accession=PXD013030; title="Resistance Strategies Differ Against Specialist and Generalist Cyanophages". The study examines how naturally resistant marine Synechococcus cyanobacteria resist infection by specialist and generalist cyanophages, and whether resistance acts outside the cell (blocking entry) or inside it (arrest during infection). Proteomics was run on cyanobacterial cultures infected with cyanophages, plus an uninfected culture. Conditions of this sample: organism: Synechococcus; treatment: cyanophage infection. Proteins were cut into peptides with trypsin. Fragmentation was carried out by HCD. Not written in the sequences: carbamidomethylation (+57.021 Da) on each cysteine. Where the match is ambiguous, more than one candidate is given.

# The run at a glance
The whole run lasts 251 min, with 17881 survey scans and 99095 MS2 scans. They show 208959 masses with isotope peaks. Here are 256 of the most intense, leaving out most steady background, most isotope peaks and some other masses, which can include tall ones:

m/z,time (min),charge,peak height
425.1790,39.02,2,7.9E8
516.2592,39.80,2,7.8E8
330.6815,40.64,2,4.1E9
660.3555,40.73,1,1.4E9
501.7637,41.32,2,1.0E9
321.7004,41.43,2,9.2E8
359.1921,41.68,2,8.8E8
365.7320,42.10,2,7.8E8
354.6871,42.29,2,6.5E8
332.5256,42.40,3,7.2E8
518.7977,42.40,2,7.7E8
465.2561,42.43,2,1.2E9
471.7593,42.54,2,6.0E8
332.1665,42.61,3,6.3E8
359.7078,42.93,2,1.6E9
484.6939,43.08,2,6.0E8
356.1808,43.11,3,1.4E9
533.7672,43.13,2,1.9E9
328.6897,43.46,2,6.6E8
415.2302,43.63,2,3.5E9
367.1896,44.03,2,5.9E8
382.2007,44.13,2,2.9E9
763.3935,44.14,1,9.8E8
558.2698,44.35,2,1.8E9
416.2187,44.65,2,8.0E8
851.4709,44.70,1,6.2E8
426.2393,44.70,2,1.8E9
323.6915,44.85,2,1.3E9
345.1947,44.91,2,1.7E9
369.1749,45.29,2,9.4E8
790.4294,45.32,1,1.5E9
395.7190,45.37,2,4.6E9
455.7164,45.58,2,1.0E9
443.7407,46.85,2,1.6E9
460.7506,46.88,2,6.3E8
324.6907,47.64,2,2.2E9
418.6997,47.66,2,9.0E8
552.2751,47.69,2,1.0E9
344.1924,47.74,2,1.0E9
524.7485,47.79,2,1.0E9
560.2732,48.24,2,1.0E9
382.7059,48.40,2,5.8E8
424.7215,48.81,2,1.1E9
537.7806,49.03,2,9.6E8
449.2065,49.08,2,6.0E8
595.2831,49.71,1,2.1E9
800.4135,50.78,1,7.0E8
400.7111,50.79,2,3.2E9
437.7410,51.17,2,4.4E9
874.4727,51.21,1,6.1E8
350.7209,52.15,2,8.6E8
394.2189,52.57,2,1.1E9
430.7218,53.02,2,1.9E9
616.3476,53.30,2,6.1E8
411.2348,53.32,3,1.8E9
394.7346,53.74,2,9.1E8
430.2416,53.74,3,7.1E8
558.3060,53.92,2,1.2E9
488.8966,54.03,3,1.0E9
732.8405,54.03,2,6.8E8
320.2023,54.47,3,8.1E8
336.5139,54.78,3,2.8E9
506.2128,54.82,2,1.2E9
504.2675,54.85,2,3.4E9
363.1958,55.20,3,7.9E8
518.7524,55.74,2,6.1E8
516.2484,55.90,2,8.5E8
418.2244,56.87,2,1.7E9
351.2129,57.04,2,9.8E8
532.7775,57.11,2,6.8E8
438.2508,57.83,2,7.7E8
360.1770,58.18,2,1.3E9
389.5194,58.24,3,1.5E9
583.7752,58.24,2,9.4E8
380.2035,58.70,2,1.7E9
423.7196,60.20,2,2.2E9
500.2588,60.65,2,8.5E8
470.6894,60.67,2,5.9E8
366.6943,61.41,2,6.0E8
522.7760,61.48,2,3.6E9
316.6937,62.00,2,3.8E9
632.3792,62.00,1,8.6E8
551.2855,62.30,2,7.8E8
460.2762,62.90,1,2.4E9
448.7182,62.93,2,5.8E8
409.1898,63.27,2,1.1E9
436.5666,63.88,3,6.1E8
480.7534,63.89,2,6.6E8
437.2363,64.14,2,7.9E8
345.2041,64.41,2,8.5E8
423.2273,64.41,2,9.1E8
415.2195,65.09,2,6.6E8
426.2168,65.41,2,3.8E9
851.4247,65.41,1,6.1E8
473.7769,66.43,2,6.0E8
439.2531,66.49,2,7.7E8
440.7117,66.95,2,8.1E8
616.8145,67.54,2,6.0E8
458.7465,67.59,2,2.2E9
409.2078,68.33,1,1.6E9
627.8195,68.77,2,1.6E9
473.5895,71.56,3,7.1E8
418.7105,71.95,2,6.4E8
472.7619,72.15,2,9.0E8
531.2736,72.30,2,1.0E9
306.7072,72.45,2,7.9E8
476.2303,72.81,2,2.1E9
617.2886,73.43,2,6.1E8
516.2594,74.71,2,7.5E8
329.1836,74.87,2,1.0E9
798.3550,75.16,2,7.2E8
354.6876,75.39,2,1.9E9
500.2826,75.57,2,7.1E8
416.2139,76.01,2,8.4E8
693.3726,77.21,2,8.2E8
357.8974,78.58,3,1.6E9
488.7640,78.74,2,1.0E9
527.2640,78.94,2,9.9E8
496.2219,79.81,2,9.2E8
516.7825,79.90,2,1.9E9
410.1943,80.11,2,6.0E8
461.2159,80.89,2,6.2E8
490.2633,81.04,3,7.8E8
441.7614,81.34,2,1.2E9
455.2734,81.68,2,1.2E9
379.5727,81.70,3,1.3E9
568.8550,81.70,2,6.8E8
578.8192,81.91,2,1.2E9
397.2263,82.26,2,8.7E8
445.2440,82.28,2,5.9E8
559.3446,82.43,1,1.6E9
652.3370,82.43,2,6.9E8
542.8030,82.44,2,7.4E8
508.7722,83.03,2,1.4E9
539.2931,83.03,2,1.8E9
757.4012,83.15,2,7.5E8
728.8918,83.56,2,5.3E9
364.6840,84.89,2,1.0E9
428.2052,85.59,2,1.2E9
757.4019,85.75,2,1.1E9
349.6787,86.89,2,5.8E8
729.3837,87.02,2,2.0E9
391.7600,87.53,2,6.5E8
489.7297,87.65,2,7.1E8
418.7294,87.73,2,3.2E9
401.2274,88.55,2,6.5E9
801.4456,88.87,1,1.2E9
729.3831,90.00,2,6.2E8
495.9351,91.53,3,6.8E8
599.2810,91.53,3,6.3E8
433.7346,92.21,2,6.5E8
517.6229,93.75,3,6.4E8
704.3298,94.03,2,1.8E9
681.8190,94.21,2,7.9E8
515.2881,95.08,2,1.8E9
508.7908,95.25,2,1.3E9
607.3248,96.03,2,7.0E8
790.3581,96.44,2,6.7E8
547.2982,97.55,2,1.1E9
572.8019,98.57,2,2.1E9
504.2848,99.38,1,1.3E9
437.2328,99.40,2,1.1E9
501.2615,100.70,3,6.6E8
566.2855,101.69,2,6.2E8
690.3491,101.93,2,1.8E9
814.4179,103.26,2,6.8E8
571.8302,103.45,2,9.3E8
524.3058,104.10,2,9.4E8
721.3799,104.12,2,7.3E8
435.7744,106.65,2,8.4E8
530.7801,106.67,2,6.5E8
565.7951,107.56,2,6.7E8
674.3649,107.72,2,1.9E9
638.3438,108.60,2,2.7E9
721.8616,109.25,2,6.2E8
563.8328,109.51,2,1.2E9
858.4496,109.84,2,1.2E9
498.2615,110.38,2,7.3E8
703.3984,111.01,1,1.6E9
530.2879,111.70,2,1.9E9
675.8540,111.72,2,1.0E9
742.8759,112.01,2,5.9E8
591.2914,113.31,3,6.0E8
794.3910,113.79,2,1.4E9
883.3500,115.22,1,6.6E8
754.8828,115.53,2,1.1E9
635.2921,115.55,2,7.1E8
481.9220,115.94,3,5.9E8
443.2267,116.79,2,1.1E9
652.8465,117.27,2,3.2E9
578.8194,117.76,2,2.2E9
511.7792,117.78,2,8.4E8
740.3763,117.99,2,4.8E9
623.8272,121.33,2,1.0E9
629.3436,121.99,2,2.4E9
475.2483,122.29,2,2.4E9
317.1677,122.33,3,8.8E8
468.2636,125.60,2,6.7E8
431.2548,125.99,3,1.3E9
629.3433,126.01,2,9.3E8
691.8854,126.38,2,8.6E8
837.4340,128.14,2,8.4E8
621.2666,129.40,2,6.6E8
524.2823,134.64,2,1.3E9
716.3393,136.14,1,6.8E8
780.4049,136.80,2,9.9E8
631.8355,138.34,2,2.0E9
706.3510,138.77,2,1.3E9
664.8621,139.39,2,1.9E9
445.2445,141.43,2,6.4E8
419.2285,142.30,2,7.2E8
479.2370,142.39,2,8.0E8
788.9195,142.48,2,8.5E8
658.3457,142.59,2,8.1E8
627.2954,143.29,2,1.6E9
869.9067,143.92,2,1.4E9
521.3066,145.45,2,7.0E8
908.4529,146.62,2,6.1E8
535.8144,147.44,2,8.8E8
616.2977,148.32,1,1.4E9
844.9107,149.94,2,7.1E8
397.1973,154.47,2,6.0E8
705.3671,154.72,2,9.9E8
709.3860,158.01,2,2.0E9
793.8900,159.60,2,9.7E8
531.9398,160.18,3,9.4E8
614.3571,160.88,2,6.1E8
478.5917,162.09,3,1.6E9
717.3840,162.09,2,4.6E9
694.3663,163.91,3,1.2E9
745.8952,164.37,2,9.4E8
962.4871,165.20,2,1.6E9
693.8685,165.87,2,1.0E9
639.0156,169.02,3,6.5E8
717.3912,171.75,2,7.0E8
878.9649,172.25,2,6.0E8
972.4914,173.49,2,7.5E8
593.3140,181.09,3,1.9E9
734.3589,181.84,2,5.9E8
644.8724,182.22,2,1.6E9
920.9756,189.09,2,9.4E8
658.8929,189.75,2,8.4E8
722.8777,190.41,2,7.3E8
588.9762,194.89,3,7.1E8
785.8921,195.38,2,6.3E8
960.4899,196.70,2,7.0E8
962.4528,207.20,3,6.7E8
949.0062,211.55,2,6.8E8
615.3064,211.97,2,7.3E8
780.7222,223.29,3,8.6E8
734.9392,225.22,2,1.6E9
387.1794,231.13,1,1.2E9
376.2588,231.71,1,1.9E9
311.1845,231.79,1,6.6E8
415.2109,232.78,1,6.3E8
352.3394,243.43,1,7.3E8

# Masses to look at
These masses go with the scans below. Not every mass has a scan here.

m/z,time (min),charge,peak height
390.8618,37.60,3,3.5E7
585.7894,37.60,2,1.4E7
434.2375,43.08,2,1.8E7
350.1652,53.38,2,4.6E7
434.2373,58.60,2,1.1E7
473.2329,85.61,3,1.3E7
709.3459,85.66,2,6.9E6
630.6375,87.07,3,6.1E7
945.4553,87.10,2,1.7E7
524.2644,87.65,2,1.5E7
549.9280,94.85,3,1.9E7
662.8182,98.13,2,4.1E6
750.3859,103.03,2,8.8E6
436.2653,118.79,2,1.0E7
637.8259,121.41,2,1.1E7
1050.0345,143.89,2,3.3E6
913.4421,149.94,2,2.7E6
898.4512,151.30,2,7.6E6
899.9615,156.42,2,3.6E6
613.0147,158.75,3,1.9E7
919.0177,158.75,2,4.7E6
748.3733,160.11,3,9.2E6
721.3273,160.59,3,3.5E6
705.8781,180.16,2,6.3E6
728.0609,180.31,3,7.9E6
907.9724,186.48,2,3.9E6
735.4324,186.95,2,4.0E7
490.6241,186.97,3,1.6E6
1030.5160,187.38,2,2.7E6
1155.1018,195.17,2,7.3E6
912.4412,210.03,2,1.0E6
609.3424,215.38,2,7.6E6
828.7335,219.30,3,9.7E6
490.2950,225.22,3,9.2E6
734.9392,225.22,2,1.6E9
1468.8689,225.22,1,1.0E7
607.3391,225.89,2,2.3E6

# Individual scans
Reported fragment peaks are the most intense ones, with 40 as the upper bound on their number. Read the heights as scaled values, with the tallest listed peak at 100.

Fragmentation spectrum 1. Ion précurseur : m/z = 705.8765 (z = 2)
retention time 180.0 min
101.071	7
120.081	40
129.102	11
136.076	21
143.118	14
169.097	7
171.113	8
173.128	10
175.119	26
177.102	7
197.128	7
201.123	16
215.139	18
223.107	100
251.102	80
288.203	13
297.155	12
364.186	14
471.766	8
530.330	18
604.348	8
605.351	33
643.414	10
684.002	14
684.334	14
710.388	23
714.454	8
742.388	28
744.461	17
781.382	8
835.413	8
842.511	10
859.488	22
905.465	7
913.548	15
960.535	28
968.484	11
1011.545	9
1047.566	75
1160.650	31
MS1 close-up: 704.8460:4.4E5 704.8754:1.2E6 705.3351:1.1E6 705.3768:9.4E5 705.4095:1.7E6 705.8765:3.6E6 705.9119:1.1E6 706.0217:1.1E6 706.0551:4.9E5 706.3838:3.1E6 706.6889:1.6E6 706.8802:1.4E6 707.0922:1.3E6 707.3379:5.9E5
Fragment assignments: 136.08 Imm-Y; 173.13 LS-CO internal; 175.12 y1; 197.13 TI-H2O internal; 201.12 LS internal; 215.14 TI internal; 223.11 a2; 251.10 b2; 288.20 y2; 364.19 b3; 471.77 y8-H2O++; 530.33 y4; 643.41 y5; 744.46 y6; 859.49 y7; 960.54 y8; 1047.57 y9; 1160.65 y10
Top candidate: SYLSTDTIELLR
Probability: 0.99

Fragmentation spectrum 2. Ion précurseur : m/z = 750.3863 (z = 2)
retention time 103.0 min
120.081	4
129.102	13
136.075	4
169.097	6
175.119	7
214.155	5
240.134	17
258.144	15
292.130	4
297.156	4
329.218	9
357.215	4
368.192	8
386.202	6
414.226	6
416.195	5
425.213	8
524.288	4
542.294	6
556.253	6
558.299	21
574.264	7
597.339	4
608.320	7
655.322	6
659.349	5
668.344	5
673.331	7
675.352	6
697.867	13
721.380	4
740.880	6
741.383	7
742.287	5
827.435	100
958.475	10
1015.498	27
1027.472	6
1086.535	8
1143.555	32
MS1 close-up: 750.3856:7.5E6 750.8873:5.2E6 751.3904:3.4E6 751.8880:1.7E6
Fragment assignments: 169.10 b2-H2O; 175.12 y1; 240.13 b3-H2O; 258.14 b3; 329.22 a4; 357.22 b4; 414.23 y9++; 524.29 b7-H2O; 542.29 b7; 558.30 y6; 655.32 b8-H2O; 659.35 y7; 673.33 b8; 741.38 p-H2O++; 827.44 y9; 958.48 y10; 1015.50 y11; 1086.54 y12; 1143.56 y13
Top candidate: VSAVGAGMPATPGTAGR
Probability: 0.99

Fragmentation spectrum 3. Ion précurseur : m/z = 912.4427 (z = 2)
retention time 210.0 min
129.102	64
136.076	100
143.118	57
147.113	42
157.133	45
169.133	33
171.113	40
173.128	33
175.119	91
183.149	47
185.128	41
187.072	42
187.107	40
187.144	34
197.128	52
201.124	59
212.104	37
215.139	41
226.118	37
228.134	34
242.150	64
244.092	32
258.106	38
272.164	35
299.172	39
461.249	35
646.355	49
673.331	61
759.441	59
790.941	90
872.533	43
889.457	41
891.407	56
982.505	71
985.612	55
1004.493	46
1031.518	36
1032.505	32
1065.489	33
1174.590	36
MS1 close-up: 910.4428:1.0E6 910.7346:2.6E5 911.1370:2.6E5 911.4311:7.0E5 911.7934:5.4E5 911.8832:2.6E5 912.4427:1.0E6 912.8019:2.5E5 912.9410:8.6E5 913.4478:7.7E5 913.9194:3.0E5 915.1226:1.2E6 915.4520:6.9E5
Fragment assignments: 136.08 Imm-Y; 175.12 y1; 646.36 y5; 759.44 y6; 872.53 y7; 985.61 y8
Top candidate: YDCDADVLLLTIEQR
Probability: 0.90

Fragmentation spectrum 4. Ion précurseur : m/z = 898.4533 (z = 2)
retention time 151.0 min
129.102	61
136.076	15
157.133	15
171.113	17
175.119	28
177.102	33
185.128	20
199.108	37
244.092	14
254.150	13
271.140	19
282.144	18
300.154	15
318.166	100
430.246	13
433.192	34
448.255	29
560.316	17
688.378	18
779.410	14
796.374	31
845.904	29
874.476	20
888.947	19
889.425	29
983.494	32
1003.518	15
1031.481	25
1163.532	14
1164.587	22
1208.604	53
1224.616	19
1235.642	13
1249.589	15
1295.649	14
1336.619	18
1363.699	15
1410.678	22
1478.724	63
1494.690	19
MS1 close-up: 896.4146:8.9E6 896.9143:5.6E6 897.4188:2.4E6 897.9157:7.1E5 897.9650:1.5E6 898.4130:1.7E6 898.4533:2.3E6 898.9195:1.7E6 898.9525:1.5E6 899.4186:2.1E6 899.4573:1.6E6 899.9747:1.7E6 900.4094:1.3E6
Fragment assignments: 300.15 y3-H2O; 318.17 y3; 430.25 b4-H2O; 433.19 y4; 448.26 b4; 779.41 b7; 1235.64 b12; 1363.70 b13; 1478.72 b14
Top candidate: ATKFPSFSQGLAQDPTT
Probability: 0.90

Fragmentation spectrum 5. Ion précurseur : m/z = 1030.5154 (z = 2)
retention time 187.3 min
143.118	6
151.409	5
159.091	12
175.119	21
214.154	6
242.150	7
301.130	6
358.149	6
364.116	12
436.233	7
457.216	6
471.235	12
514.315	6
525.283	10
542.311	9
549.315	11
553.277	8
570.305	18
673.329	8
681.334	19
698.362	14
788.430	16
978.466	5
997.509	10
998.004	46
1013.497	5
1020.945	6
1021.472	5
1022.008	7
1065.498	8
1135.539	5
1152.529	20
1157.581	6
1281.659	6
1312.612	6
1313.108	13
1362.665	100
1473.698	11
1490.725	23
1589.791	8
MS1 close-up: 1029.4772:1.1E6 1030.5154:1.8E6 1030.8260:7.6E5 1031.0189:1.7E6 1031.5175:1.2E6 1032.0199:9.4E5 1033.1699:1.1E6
Fragment assignments: 143.12 a2; 159.09 Imm-W; 175.12 y1; 301.13 WN internal; 358.15 GWN internal; 436.23 y4; 457.22 GWNV internal; 471.24 b4; 542.31 a5; 549.32 y5; 553.28 b5-NH3; 570.31 b5; 673.33 y13-NH3++; 681.33 b6-NH3; 698.36 b6; 978.47 y9; 1022.01 p-NH3++; 1065.50 y10; 1152.53 y11; 1362.67 y13; 1473.70 y14-NH3; 1490.73 y14; 1589.79 y15
Top candidate: LGWNVQPISSNEADLGGFR
Probability: 0.99

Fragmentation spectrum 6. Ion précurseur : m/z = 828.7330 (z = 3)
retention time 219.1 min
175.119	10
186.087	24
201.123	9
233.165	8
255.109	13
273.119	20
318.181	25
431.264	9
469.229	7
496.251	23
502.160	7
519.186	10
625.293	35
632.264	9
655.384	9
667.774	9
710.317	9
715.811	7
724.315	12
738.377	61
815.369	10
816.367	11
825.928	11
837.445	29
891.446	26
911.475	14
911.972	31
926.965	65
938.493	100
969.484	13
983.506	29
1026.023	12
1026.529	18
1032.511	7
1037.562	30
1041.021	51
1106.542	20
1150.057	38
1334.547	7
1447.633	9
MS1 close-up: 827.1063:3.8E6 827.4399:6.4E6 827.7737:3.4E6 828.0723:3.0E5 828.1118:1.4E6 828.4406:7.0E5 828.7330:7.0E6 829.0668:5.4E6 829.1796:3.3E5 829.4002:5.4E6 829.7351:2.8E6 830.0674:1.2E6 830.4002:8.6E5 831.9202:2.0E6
Fragment assignments: 175.12 y1; 186.09 b2; 201.12 VT internal; 255.11 b3-H2O; 273.12 b3; 496.25 y4; 502.16 b5-NH3; 519.19 b5; 625.29 y5; 632.26 b6; 667.77 b12++; 715.81 b13-NH3++; 724.32 b13++; 738.38 y6; 815.37 b15-H2O++; 825.93 y14++; 837.45 y7; 891.45 y15++; 926.97 y16++; 938.49 y8; 983.51 y17++; 1032.51 y18-NH3++; 1037.56 y9; 1041.02 y18++; 1106.54 y19++; 1150.06 y20++; 1334.55 b12; 1447.63 b13
Top candidate: ANSMDIAMDRDNLVTVIESAYR
Probability: 0.99

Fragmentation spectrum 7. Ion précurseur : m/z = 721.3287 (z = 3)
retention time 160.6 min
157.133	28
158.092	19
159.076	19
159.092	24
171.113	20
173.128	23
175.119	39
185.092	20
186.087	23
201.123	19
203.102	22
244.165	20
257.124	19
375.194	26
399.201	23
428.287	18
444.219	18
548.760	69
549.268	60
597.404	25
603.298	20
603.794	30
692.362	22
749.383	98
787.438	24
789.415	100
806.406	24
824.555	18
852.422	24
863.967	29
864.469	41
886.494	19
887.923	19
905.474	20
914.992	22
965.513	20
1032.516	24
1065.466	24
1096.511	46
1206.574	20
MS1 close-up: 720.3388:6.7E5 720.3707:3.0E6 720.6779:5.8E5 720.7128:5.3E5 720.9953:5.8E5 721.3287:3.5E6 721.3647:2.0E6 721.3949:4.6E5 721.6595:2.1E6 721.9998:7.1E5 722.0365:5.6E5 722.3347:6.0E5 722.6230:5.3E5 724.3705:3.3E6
Fragment assignments: 159.09 Imm-W; 548.76 y9++; 852.42 y7; 1032.52 y9-CH4SO; 1065.47 b11; 1096.51 y9
Top candidate: SGHPGLPMGCAPM(ox)GYALWDK as its M+1 isotope
Probability: 0.55
Not ruled out: another sequence or form (0.45)

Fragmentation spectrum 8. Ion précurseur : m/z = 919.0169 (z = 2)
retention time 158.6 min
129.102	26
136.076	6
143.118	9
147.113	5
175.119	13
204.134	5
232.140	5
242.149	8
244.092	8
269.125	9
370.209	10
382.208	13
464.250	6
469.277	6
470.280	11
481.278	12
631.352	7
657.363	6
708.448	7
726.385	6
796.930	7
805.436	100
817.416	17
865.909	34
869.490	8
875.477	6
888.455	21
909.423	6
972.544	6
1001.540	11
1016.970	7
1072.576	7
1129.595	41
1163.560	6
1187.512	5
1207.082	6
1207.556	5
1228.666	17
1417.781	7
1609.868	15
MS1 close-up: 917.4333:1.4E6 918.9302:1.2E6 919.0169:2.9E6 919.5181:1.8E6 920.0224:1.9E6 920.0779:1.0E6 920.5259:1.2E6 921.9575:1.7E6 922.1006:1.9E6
Fragment assignments: 175.12 y1; 232.14 y2; 242.15 LQ internal; 269.13 PGN internal; 382.21 PGNL internal; 481.28 PGNLV internal; 631.35 y6; 796.93 y17-NH3++; 805.44 y17++; 817.42 y8; 869.49 y18++; 888.46 y9; 1001.54 y10; 1072.58 y11; 1129.60 y12; 1228.67 y13; 1609.87 y17
Top candidate: VKPGNLVGAIAGETGLQGR
Probability: 0.99

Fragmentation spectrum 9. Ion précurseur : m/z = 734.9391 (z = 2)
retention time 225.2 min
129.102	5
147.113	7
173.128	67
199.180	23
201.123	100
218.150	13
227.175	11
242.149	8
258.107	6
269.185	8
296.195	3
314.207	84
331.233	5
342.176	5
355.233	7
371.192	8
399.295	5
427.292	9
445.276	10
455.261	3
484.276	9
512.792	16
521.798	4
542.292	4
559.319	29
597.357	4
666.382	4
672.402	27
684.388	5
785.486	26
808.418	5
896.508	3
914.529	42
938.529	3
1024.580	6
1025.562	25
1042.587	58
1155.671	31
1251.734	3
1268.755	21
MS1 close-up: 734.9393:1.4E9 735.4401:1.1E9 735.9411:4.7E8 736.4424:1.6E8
Fragment assignments: 129.10 y1-H2O; 147.11 y1; 173.13 a2; 199.18 LI-CO internal; 201.12 b2; 218.15 y2; 227.18 LI internal; 242.15 IQ internal; 258.11 QE internal; 296.20 b3-H2O; 314.21 b3; 331.23 y3; 342.18 INN internal; 355.23 LIQ internal; 371.19 IQE internal; 399.30 a4; 427.29 b4; 445.28 y4; 455.26 LINN internal; 484.28 LIQE internal; 512.79 y9-H2O++; 521.80 y9++; 542.29 y5-NH3; 559.32 y5; 666.38 b6-H2O; 672.40 y6; 684.39 b6; 785.49 y7; 914.53 y8; 1024.58 y9-H2O; 1025.56 y9-NH3; 1042.59 y9; 1155.67 y10; 1251.73 b11; 1268.76 y11
Top candidate: TVLIQELINNIAK
Probability: 0.99

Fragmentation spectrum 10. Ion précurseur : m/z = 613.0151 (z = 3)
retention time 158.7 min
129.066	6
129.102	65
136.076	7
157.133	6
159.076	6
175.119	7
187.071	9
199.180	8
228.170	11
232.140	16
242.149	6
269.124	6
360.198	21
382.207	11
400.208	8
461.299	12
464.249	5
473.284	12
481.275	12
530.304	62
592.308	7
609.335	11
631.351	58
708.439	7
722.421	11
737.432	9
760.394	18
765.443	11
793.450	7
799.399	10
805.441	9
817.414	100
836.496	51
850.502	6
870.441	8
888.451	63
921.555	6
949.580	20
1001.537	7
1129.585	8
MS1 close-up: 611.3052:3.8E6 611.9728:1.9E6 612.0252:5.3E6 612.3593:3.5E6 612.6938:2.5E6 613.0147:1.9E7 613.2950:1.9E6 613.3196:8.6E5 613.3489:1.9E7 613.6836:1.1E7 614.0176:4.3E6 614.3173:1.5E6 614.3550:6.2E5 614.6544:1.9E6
The same neutral mass as scan 8, in a different charge state and at about the same time. The peaks in common include scan 8's y1, y2, y6, y8, y9, y10, y12 and y17++.
Fragment assignments: 129.07 GA internal; 159.08 TG internal; 175.12 y1; 187.07 GE internal; 228.17 b2; 232.14 y2; 242.15 LQ internal; 269.12 PGN internal; 360.20 y3; 382.21 PGNL internal; 400.21 y8-H2O++; 473.28 y4; 481.28 PGNLV internal; 530.30 y5; 631.35 y6; 708.44 b7; 760.39 y7; 799.40 y8-H2O; 805.44 y17++; 817.41 y8; 836.50 b9; 870.44 y9-H2O; 888.45 y9; 949.58 b10; 1001.54 y10; 1129.59 y12
Top candidate: VKPGNLVGAIAGETGLQGR
Probability: 0.98

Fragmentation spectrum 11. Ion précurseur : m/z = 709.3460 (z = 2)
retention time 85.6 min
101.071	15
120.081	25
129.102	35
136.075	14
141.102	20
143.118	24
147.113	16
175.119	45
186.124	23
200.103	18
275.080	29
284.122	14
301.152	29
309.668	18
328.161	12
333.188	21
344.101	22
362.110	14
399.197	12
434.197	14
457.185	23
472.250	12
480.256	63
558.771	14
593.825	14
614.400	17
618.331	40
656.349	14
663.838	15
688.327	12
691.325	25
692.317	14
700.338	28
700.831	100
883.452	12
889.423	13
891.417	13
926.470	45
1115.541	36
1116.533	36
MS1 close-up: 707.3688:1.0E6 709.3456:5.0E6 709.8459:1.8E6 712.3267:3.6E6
Fragment assignments: 175.12 y1; 275.08 b2; 333.19 y3; 344.10 b3-H2O; 362.11 b3; 457.19 b4-H2O; 472.25 y8++; 618.33 y5; 700.34 p-H2O++; 700.83 p-NH3++; 926.47 y8-NH3
Top candidate: NCSLPLDRETGR
Probability: 0.99

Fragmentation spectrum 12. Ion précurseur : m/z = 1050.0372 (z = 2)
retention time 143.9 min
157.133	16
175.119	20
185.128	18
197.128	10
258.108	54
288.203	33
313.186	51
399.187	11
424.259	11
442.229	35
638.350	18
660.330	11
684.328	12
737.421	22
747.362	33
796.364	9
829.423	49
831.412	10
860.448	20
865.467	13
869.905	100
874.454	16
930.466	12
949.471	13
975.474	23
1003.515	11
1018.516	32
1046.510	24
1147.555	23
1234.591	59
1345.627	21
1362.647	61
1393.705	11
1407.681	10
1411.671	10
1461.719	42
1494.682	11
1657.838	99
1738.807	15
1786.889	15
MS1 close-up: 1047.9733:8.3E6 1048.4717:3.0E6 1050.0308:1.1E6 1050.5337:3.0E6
Fragment assignments: 157.13 a2; 175.12 y1; 185.13 b2; 197.13 PV internal; 258.11 QE internal; 288.20 y2; 313.19 b3; 442.23 b4; 638.35 b6; 660.33 y5; 737.42 b7; 747.36 y6; 829.42 y15++; 860.45 y7; 975.47 y8; 1046.51 y9; 1147.56 y10; 1234.59 y11; 1345.63 y12-NH3; 1362.65 y12; 1461.72 y13; 1657.84 y15; 1786.89 y16
Top candidate: AIQEPVVQSTADLSQEDIR
Probability: 0.99

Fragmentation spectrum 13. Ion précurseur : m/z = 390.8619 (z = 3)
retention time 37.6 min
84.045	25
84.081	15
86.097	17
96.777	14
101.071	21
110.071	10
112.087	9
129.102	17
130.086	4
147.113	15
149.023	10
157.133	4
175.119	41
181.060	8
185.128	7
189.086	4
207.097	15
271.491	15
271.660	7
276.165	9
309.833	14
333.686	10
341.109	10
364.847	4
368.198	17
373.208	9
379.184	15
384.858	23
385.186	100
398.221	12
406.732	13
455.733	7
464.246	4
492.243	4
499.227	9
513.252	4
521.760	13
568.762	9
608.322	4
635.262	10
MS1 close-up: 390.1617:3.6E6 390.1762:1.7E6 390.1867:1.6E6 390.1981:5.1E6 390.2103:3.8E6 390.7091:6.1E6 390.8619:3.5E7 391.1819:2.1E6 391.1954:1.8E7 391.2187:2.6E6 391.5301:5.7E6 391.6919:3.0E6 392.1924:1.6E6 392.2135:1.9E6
Fragment assignments: 84.05 Imm-Q-NH3; 101.07 a1; 112.09 Imm-R-NH3; 175.12 y1; 271.49 y6+++; 271.66 y4++; 309.83 y7+++; 341.11 b3-H2O; 384.86 p-H2O+++; 385.19 p-NH3+++; 398.22 y6-NH3++; 406.73 y6++; 455.73 y7-NH3++; 464.25 y7++; 521.76 y8++
Top candidate: QDDNRPNRR
Probability: 0.90

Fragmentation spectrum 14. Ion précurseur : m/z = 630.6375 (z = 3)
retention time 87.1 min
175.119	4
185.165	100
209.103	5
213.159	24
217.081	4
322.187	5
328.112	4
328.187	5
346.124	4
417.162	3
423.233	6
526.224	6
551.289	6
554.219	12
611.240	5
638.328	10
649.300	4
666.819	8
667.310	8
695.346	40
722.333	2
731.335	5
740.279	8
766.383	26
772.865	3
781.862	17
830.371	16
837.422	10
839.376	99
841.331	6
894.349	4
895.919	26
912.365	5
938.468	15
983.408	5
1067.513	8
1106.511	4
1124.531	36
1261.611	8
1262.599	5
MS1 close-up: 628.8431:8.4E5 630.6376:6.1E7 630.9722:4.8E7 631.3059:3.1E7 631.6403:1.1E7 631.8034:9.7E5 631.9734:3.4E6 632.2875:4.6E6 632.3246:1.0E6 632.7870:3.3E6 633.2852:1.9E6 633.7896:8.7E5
Fragment assignments: 175.12 y1; 185.17 a2; 209.10 AH internal; 213.16 b2; 217.08 DT internal; 322.19 y2; 328.11 DTE-H2O internal; 328.19 b3; 346.12 DTE internal; 417.16 DTEA internal; 423.23 y3; 551.29 y4; 638.33 y5; 666.82 y13++; 695.35 y6; 722.33 y14-H2O++; 731.34 y14++; 772.87 y15-H2O++; 781.86 y15++; 830.37 y16-H2O++; 837.42 y8; 839.38 y16++; 895.92 y17++; 938.47 y9; 1067.51 y10; 1106.51 b11-H2O; 1124.53 b11
Top candidate: VIDTEAHGETAAGSQTFR
Probability: 0.99

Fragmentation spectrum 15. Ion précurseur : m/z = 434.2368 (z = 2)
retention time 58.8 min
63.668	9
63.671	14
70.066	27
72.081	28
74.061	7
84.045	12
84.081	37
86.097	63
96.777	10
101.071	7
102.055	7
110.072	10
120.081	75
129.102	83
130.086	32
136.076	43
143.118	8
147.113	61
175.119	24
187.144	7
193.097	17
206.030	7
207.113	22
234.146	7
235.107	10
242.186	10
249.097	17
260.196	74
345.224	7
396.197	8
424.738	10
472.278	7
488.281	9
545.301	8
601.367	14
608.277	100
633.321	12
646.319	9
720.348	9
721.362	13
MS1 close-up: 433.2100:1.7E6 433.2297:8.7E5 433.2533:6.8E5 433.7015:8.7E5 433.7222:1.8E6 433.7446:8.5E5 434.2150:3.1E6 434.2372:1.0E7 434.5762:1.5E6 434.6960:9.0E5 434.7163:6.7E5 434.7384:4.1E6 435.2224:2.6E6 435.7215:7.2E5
Fragment assignments: 70.07 Imm-P; 84.05 a1; 84.08 Imm-K-NH3; 86.10 Imm-L/I; 101.07 Imm-Q; 129.10 y1-H2O; 130.09 y1-NH3; 147.11 y1; 242.19 y2-H2O; 260.20 y2; 396.20 b3; 472.28 y4; 608.28 b5; 721.36 b6
Top candidate: (pyro)-QQRPDLK
Probability: 0.85
Not ruled out: another sequence or form (0.15)

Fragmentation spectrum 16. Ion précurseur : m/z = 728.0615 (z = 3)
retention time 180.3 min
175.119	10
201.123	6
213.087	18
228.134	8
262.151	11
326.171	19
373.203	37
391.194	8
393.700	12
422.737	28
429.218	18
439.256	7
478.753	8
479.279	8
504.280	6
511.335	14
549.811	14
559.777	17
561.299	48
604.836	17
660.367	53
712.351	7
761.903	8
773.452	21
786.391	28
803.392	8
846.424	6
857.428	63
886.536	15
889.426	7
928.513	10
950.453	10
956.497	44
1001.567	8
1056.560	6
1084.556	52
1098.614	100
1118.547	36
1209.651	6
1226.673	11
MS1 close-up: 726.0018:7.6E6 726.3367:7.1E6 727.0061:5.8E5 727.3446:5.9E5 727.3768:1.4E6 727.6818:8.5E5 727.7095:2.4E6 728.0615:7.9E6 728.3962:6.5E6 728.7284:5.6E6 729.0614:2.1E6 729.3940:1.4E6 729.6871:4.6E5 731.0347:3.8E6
Fragment assignments: 175.12 y1; 213.09 PD internal; 228.13 VQ internal; 262.15 y2; 326.17 PDL internal; 391.19 y3; 393.70 b7++; 429.22 b8++; 439.26 PDLI internal; 478.75 b9++; 504.28 y4; 511.34 b5; 549.81 y10++; 561.30 y5; 604.84 y11-H2O++; 660.37 y6; 761.90 b14++; 773.45 y7; 786.39 b7; 857.43 b8; 886.54 y8; 956.50 b9; 1001.57 y9; 1056.56 a10; 1084.56 b10; 1098.61 y10; 1209.65 y11-NH3; 1226.67 y11
Top candidate: RLGAICDAVQPDLIVGIESR
Probability: 0.99

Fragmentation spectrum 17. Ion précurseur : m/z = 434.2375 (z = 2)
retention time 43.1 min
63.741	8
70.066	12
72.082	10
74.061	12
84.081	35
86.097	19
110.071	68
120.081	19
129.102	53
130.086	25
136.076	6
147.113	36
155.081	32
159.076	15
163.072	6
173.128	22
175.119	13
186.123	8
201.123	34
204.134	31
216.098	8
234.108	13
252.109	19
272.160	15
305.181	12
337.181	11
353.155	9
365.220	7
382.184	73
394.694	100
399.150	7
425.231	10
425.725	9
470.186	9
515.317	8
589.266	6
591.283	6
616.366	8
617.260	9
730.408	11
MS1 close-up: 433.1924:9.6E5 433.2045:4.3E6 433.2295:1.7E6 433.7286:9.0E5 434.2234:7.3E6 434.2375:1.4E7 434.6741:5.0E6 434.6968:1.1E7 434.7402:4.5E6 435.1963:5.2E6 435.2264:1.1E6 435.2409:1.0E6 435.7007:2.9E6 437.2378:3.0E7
Fragment assignments: 70.07 Imm-P; 74.06 Imm-T; 84.08 Imm-K-NH3; 86.10 Imm-L/I; 110.07 Imm-H; 129.10 y1-H2O; 130.09 y1-NH3; 147.11 y1; 186.12 y2-H2O; 201.12 y4-NH3++; 204.13 y2; 252.11 b2; 272.16 LTG internal; 305.18 y3; 353.16 b3; 425.23 p-H2O++; 425.73 p-NH3++; 515.32 y5; 616.37 y6; 730.41 y7
Top candidate: HNTPLTGK
Probability: 0.99

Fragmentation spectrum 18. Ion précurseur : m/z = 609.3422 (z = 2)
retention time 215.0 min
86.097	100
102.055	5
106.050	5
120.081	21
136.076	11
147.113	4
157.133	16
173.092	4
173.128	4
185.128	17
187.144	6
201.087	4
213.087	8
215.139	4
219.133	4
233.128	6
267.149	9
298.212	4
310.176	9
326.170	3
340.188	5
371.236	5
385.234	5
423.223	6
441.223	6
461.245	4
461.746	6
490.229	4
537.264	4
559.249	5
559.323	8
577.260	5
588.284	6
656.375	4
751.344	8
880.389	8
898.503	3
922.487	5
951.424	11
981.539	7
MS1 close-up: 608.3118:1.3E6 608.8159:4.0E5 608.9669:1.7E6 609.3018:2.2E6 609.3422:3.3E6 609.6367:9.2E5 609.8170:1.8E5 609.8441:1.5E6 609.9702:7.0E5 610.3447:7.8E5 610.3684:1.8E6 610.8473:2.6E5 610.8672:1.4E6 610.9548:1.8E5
Fragment assignments: 86.10 Imm-L/I; 102.06 Imm-E; 106.05 y1; 120.08 Imm-F; 157.13 a2; 185.13 b2; 187.14 TI-CO internal; 215.14 TI internal; 219.13 y2; 298.21 b3; 340.19 PIE internal; 559.32 b5; 656.38 b6; 898.50 b8; 981.54 b9-H2O
Top candidate: IALFNPIETIS
Probability: 0.99

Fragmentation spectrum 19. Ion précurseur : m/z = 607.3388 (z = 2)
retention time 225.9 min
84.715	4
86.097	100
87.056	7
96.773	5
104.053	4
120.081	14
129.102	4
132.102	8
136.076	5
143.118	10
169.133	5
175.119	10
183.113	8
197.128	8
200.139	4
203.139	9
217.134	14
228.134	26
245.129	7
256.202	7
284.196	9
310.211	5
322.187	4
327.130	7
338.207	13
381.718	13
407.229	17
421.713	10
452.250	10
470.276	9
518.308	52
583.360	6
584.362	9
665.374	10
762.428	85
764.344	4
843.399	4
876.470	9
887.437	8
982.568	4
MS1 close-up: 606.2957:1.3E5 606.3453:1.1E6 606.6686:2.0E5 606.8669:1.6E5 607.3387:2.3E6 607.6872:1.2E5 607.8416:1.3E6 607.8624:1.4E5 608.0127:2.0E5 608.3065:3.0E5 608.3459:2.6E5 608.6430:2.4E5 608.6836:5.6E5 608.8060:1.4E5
Fragment assignments: 86.10 Imm-L/I; 87.06 Imm-N; 120.08 Imm-F; 175.12 y1; 197.13 a2; 200.14 LN-CO internal; 217.13 PF-CO internal; 228.13 LN internal; 245.13 PF internal; 310.21 a3; 322.19 y2; 338.21 b3; 381.72 y6++; 452.25 b4; 518.31 y4; 665.37 y5; 762.43 y6; 876.47 y7
Top candidate: (pyro)-QLLNPFPVFR
Probability: 0.99

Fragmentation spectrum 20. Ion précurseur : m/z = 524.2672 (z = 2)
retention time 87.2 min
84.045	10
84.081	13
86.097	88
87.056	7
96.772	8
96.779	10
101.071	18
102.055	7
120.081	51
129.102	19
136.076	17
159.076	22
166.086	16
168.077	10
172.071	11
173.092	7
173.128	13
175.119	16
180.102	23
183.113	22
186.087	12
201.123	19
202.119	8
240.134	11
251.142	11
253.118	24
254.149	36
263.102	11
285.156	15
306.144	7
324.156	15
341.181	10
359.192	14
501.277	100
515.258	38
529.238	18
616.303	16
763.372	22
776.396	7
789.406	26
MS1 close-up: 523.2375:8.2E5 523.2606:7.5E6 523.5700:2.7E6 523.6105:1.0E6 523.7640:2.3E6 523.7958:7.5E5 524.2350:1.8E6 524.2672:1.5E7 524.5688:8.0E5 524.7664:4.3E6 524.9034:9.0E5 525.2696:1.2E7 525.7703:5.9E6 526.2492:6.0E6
Fragment assignments: 84.05 Imm-Q-NH3; 101.07 a1; 120.08 Imm-F; 168.08 b2-H2O; 175.12 y1; 186.09 b2; 251.14 y4++; 263.10 FD internal; 285.16 b3; 501.28 y4; 515.26 p-H2O++; 529.24 b5-H2O; 616.30 y5; 763.37 y6
Top candidate: QGVFDPQTR
Probability: 0.90

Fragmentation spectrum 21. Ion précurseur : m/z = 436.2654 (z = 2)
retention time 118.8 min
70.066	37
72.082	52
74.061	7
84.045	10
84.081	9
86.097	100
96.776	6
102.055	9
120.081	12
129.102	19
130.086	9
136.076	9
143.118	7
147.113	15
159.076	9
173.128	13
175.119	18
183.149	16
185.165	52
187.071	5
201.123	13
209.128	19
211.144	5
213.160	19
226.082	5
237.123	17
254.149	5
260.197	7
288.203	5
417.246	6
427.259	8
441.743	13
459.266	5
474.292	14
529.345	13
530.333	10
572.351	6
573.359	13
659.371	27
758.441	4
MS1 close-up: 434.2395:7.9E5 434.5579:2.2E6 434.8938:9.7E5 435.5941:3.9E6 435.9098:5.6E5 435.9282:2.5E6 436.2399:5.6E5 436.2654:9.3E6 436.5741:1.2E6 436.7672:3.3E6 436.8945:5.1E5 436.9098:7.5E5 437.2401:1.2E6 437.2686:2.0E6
Fragment assignments: 72.08 Imm-V; 84.05 Imm-E-H2O; 86.10 Imm-L/I; 102.06 Imm-E; 175.12 y1; 185.17 a2; 213.16 b2; 288.20 y2; 417.25 y3; 427.26 p-H2O++; 530.33 y4; 659.37 y5; 758.44 y6
Top candidate: LVELELR
Probability: 0.98

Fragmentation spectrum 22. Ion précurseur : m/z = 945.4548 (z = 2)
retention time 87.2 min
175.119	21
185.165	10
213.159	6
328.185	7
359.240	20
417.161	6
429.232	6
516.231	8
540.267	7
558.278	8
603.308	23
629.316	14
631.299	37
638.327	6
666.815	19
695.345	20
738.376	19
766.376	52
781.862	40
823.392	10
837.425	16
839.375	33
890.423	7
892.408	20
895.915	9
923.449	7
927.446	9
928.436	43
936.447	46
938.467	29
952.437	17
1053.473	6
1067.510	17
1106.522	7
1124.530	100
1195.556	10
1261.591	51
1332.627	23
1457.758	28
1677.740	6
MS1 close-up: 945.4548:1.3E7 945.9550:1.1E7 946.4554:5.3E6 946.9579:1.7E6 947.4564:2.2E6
The same neutral mass as scan 14, at another charge and at about the same time. The peaks in common include scan 14's y6, y8, y9, y10, y13++, y15++, y16++ and y17++.
Fragment assignments: 175.12 y1; 185.17 a2; 213.16 b2; 328.19 b3; 417.16 DTEA internal; 429.23 b4; 540.27 b5-H2O; 558.28 b5; 629.32 b6; 631.30 y12++; 638.33 y5; 666.82 y13++; 695.35 y6; 738.38 a7; 766.38 b7; 781.86 y15++; 823.39 b8; 837.43 y8; 839.38 y16++; 895.92 y17++; 936.45 p-H2O++; 938.47 y9; 952.44 b9; 1053.47 b10; 1067.51 y10; 1106.52 b11-H2O; 1124.53 b11; 1195.56 b12; 1261.59 y12; 1332.63 y13; 1677.74 y16
Top candidate: VIDTEAHGETAAGSQTFR
Probability: 0.99

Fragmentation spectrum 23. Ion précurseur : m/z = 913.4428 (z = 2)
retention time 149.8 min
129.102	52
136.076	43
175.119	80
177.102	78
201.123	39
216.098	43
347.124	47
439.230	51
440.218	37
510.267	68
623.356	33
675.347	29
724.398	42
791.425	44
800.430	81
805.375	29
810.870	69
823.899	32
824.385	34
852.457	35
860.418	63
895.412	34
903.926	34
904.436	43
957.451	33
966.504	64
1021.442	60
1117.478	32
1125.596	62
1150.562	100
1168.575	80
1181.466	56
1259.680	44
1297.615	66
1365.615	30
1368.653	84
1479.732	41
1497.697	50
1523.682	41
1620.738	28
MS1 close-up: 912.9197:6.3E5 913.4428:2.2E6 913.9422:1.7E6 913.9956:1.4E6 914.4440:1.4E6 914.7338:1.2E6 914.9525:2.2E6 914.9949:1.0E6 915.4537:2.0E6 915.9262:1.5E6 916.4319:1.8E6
Fragment assignments: 136.08 Imm-Y; 175.12 y1; 201.12 SL internal; 216.10 b3; 439.23 y3; 440.22 b5-H2O; 510.27 y4; 623.36 y5; 724.40 y6; 852.46 y7; 904.44 p-H2O++; 966.50 y8; 1150.56 y9-H2O; 1168.58 y9; 1297.62 y10; 1368.65 y11; 1497.70 y12
Top candidate: GASLEAEW(ox)NQTLATYR
Probability: 0.90

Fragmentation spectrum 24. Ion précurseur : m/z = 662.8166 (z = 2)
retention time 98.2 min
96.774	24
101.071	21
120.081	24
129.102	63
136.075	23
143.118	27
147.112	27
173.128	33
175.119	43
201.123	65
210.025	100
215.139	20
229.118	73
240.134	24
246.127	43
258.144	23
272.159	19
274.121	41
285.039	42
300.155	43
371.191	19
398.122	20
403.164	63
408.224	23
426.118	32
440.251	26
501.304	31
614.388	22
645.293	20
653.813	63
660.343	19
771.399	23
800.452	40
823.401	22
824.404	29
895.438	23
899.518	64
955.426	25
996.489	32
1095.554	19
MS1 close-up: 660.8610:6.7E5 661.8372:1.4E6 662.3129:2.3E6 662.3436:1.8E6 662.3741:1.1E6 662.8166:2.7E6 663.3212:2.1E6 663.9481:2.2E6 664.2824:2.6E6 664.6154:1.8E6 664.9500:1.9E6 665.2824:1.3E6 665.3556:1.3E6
Fragment assignments: 101.07 a1; 136.08 Imm-Y; 175.12 y1; 653.81 p-H2O++; 955.43 y8
Top candidate: QQIEQAYAMSR
Probability: 0.55
Not ruled out: another sequence or form (0.45)

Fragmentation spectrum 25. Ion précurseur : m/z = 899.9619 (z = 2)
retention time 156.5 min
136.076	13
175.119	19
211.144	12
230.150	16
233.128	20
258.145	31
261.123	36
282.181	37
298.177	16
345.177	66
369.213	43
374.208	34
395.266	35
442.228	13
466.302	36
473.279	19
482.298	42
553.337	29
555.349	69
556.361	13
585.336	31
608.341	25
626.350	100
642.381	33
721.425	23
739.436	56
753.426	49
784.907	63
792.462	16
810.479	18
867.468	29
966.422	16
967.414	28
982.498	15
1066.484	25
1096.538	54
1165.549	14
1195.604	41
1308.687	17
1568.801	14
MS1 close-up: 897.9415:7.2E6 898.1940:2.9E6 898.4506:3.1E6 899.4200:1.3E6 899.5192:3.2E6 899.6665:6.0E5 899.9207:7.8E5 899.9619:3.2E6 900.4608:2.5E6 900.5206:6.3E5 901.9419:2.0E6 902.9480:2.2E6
Fragment assignments: none made
Top candidate: unassigned

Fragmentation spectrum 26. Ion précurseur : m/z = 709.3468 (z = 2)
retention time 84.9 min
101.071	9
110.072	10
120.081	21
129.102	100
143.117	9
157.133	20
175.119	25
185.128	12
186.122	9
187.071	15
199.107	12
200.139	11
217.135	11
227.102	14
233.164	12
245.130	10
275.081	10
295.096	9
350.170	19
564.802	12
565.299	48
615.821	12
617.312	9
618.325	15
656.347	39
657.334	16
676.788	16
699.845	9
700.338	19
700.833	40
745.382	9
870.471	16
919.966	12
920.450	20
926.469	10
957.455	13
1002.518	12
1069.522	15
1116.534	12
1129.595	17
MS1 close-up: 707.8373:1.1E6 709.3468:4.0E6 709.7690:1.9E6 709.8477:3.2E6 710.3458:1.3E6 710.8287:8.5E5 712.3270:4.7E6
Same precursor as scan 11. The peaks in common include scan 11's b2, y1 and y5.
Fragment assignments: 175.12 y1; 275.08 b2; 618.33 y5; 700.34 p-H2O++; 700.83 p-NH3++; 926.47 y8-NH3
Top candidate: NCSLPLDRETGR
Probability: 0.90

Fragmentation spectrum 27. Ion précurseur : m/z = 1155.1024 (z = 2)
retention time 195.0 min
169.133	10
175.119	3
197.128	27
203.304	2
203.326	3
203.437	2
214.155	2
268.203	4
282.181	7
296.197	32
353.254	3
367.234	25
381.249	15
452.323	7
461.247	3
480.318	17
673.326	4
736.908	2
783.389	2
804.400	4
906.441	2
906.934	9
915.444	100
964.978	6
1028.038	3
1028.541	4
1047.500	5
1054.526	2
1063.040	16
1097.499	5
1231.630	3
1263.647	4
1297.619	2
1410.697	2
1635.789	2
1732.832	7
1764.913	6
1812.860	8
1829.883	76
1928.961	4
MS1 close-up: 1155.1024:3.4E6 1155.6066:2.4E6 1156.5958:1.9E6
Fragment assignments: 169.13 PV-CO internal; 197.13 PV internal; 282.18 b3; 296.20 PVV internal; 353.25 a4; 381.25 b4; 452.32 a5; 480.32 b5; 804.40 y7; 906.44 y17-H2O++; 906.93 y17-NH3++; 915.44 y17++; 964.98 y18++; 1047.50 y9; 1054.53 y20-NH3++; 1063.04 y20++; 1231.63 y11; 1635.79 y15; 1732.83 y16; 1812.86 y17-NH3; 1829.88 y17; 1928.96 y18
Top candidate: AIPVVPPSSTEALGWSFRPSPN
Probability: 0.90

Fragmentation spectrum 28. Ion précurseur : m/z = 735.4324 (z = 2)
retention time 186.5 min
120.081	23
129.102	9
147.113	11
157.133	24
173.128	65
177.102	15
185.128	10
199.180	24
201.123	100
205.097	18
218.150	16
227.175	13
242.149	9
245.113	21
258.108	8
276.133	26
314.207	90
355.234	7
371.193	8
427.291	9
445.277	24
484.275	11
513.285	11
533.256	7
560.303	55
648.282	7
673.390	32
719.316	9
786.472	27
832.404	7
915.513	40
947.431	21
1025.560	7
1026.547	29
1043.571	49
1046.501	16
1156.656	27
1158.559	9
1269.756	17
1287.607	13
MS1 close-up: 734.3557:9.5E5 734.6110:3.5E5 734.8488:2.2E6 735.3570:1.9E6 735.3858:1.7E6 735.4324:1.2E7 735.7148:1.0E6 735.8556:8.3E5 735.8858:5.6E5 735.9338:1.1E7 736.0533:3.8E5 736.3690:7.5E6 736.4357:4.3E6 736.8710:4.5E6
Compared with scan 9, the neutral mass is about 0.99 Da heavier. Recurring here: that scan's b2, b3, b4, y1, y2 and y4. Shifted by that mass: that scan's y5 to 560.30, y6 to 673.39, y7 to 786.47, y8 to 915.51, y9 to 1043.57.
Fragment assignments: 129.10 y1-H2O; 147.11 y1; 157.13 IA-CO internal; 173.13 a2; 185.13 IA internal; 199.18 LI-CO internal; 201.12 b2; 218.15 y2; 227.18 LI internal; 242.15 IQ internal; 258.11 QE internal; 314.21 b3; 355.23 LIQ internal; 371.19 IQE internal; 427.29 b4; 445.28 y4; 484.28 LIQE internal; 513.29 y9-H2O++; 560.30 y5; 673.39 y6; 786.47 y7; 915.51 y8; 1025.56 y9-H2O; 1026.55 y9-NH3; 1043.57 y9; 1156.66 y10
Top candidate: TVLIQELIN(deam)NIAK
Probability: 0.95

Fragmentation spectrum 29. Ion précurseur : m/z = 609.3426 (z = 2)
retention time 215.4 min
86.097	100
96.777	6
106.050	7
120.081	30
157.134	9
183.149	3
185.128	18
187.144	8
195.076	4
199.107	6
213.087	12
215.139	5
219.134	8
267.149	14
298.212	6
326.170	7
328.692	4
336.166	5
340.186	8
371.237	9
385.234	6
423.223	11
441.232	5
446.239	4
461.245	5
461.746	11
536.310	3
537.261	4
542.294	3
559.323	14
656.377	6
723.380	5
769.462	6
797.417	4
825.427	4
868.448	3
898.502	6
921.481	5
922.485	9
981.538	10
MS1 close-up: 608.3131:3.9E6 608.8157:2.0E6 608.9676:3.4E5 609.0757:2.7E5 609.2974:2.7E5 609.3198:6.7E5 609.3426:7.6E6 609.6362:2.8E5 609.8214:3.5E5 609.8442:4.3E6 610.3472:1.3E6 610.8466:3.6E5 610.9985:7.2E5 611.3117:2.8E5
Same precursor as scan 18 and at about the same time. The peaks in common include that scan's b2, b3, b5, b6, b8, y1 and y2.
Fragment assignments: 86.10 Imm-L/I; 106.05 y1; 120.08 Imm-F; 157.13 a2; 185.13 b2; 187.14 TI-CO internal; 215.14 TI internal; 219.13 y2; 298.21 b3; 340.19 PIE internal; 441.23 PIET internal; 446.24 ALFN internal; 542.29 b5-NH3; 559.32 b5; 656.38 b6; 769.46 b7; 898.50 b8; 981.54 b9-H2O
Top candidate: IALFNPIETIS
Probability: 0.99

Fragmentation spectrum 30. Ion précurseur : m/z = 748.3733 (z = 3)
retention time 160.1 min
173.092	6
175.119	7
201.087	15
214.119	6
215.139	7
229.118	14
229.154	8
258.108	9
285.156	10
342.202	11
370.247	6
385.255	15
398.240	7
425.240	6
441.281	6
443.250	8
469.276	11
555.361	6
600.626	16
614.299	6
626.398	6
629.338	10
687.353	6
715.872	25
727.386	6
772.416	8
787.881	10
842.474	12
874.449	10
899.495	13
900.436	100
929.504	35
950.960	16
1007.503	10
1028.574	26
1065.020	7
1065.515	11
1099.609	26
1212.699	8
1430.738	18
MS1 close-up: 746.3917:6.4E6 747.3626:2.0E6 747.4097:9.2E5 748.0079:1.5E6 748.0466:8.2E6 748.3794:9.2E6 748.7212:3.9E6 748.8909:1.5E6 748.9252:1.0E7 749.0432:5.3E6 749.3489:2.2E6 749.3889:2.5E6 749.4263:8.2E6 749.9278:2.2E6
Fragment assignments: none made
Top candidate: not identified
Part of the spectrum fits: GGVALAVSSEAGLPIR, charge 2, m/z 748.92; its peaks: 175.12 y1; 214.12 b3; 285.16 b4; 385.26 y3; 398.24 b5; 469.28 b6; 555.36 y5; 626.40 y6; 842.47 y8; 929.50 y9; 1028.57 y10; 1099.61 y11; 1212.70 y12

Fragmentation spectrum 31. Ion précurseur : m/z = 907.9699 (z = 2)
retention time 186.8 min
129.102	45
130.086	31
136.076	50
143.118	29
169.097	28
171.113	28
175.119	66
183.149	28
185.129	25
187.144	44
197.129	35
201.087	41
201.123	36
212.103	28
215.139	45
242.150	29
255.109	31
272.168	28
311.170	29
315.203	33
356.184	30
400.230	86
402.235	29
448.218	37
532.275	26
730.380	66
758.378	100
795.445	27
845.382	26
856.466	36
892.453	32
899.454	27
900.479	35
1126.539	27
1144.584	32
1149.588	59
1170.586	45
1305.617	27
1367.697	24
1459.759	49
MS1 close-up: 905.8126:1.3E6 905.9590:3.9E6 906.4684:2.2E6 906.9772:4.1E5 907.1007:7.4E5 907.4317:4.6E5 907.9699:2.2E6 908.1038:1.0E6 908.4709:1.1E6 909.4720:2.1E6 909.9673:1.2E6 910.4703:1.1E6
Fragment assignments: 175.12 y1; 400.23 y3; 532.28 b5; 856.47 y7; 899.45 p-NH3++; 1170.59 y10
Top candidate: AFLEALDQATQNLPQR
Probability: 0.90

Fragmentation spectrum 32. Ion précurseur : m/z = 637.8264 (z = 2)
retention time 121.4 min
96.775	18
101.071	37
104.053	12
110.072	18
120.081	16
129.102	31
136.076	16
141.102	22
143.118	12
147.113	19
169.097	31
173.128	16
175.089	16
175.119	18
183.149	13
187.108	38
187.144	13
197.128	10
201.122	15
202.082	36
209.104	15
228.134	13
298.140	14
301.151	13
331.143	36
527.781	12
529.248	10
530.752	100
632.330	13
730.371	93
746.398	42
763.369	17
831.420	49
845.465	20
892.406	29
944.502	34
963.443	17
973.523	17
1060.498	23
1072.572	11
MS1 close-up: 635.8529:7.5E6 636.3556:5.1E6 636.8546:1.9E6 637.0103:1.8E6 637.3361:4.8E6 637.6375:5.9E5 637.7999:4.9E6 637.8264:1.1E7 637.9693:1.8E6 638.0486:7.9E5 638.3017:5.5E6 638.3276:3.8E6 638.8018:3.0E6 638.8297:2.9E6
Fragment assignments: 101.07 Imm-Q; 104.05 Imm-M; 175.09 a2; 175.12 y1; 331.14 b3; 527.78 y9-H2O++; 730.37 y6; 831.42 y7; 944.50 y8
Top candidate: MAQLTPEELSR
Probability: 0.99

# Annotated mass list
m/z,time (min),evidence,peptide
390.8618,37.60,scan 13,QDDNRPNRR
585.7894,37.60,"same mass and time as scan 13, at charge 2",QDDNRPNRR
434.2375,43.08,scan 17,HNTPLTGK
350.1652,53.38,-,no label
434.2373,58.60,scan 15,(pyro)-QQRPDLK
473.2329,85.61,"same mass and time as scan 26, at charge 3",NCSLPLDRETGR
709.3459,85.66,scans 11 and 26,NCSLPLDRETGR
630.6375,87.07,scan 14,VIDTEAHGETAAGSQTFR
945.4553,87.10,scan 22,VIDTEAHGETAAGSQTFR
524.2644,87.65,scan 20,QGVFDPQTR
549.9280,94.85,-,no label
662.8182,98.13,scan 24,QQIEQAYAMSR (uncertain)
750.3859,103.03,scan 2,VSAVGAGMPATPGTAGR
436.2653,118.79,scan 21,LVELELR
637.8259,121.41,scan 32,MAQLTPEELSR
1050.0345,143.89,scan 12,AIQEPVVQSTADLSQEDIR
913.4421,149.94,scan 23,GASLEAEW(ox)NQTLATYR
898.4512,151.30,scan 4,ATKFPSFSQGLAQDPTT
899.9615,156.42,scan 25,no label
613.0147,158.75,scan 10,VKPGNLVGAIAGETGLQGR
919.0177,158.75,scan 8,VKPGNLVGAIAGETGLQGR
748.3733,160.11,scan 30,no label
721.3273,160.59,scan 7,SGHPGLPMGCAPM(ox)GYALWDK as its M+1 isotope (uncertain)
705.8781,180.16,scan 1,SYLSTDTIELLR
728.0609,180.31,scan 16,RLGAICDAVQPDLIVGIESR
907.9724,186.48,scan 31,AFLEALDQATQNLPQR
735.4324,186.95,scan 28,TVLIQELIN(deam)NIAK
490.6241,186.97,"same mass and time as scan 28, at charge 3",TVLIQELIN(deam)NIAK
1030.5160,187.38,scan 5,LGWNVQPISSNEADLGGFR
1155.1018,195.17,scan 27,AIPVVPPSSTEALGWSFRPSPN
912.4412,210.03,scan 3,YDCDADVLLLTIEQR
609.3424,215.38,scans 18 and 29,IALFNPIETIS
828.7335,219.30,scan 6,ANSMDIAMDRDNLVTVIESAYR
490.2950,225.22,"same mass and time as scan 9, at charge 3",TVLIQELINNIAK
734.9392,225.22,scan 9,TVLIQELINNIAK
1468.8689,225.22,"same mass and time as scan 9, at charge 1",TVLIQELINNIAK
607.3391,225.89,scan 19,(pyro)-QLLNPFPVFR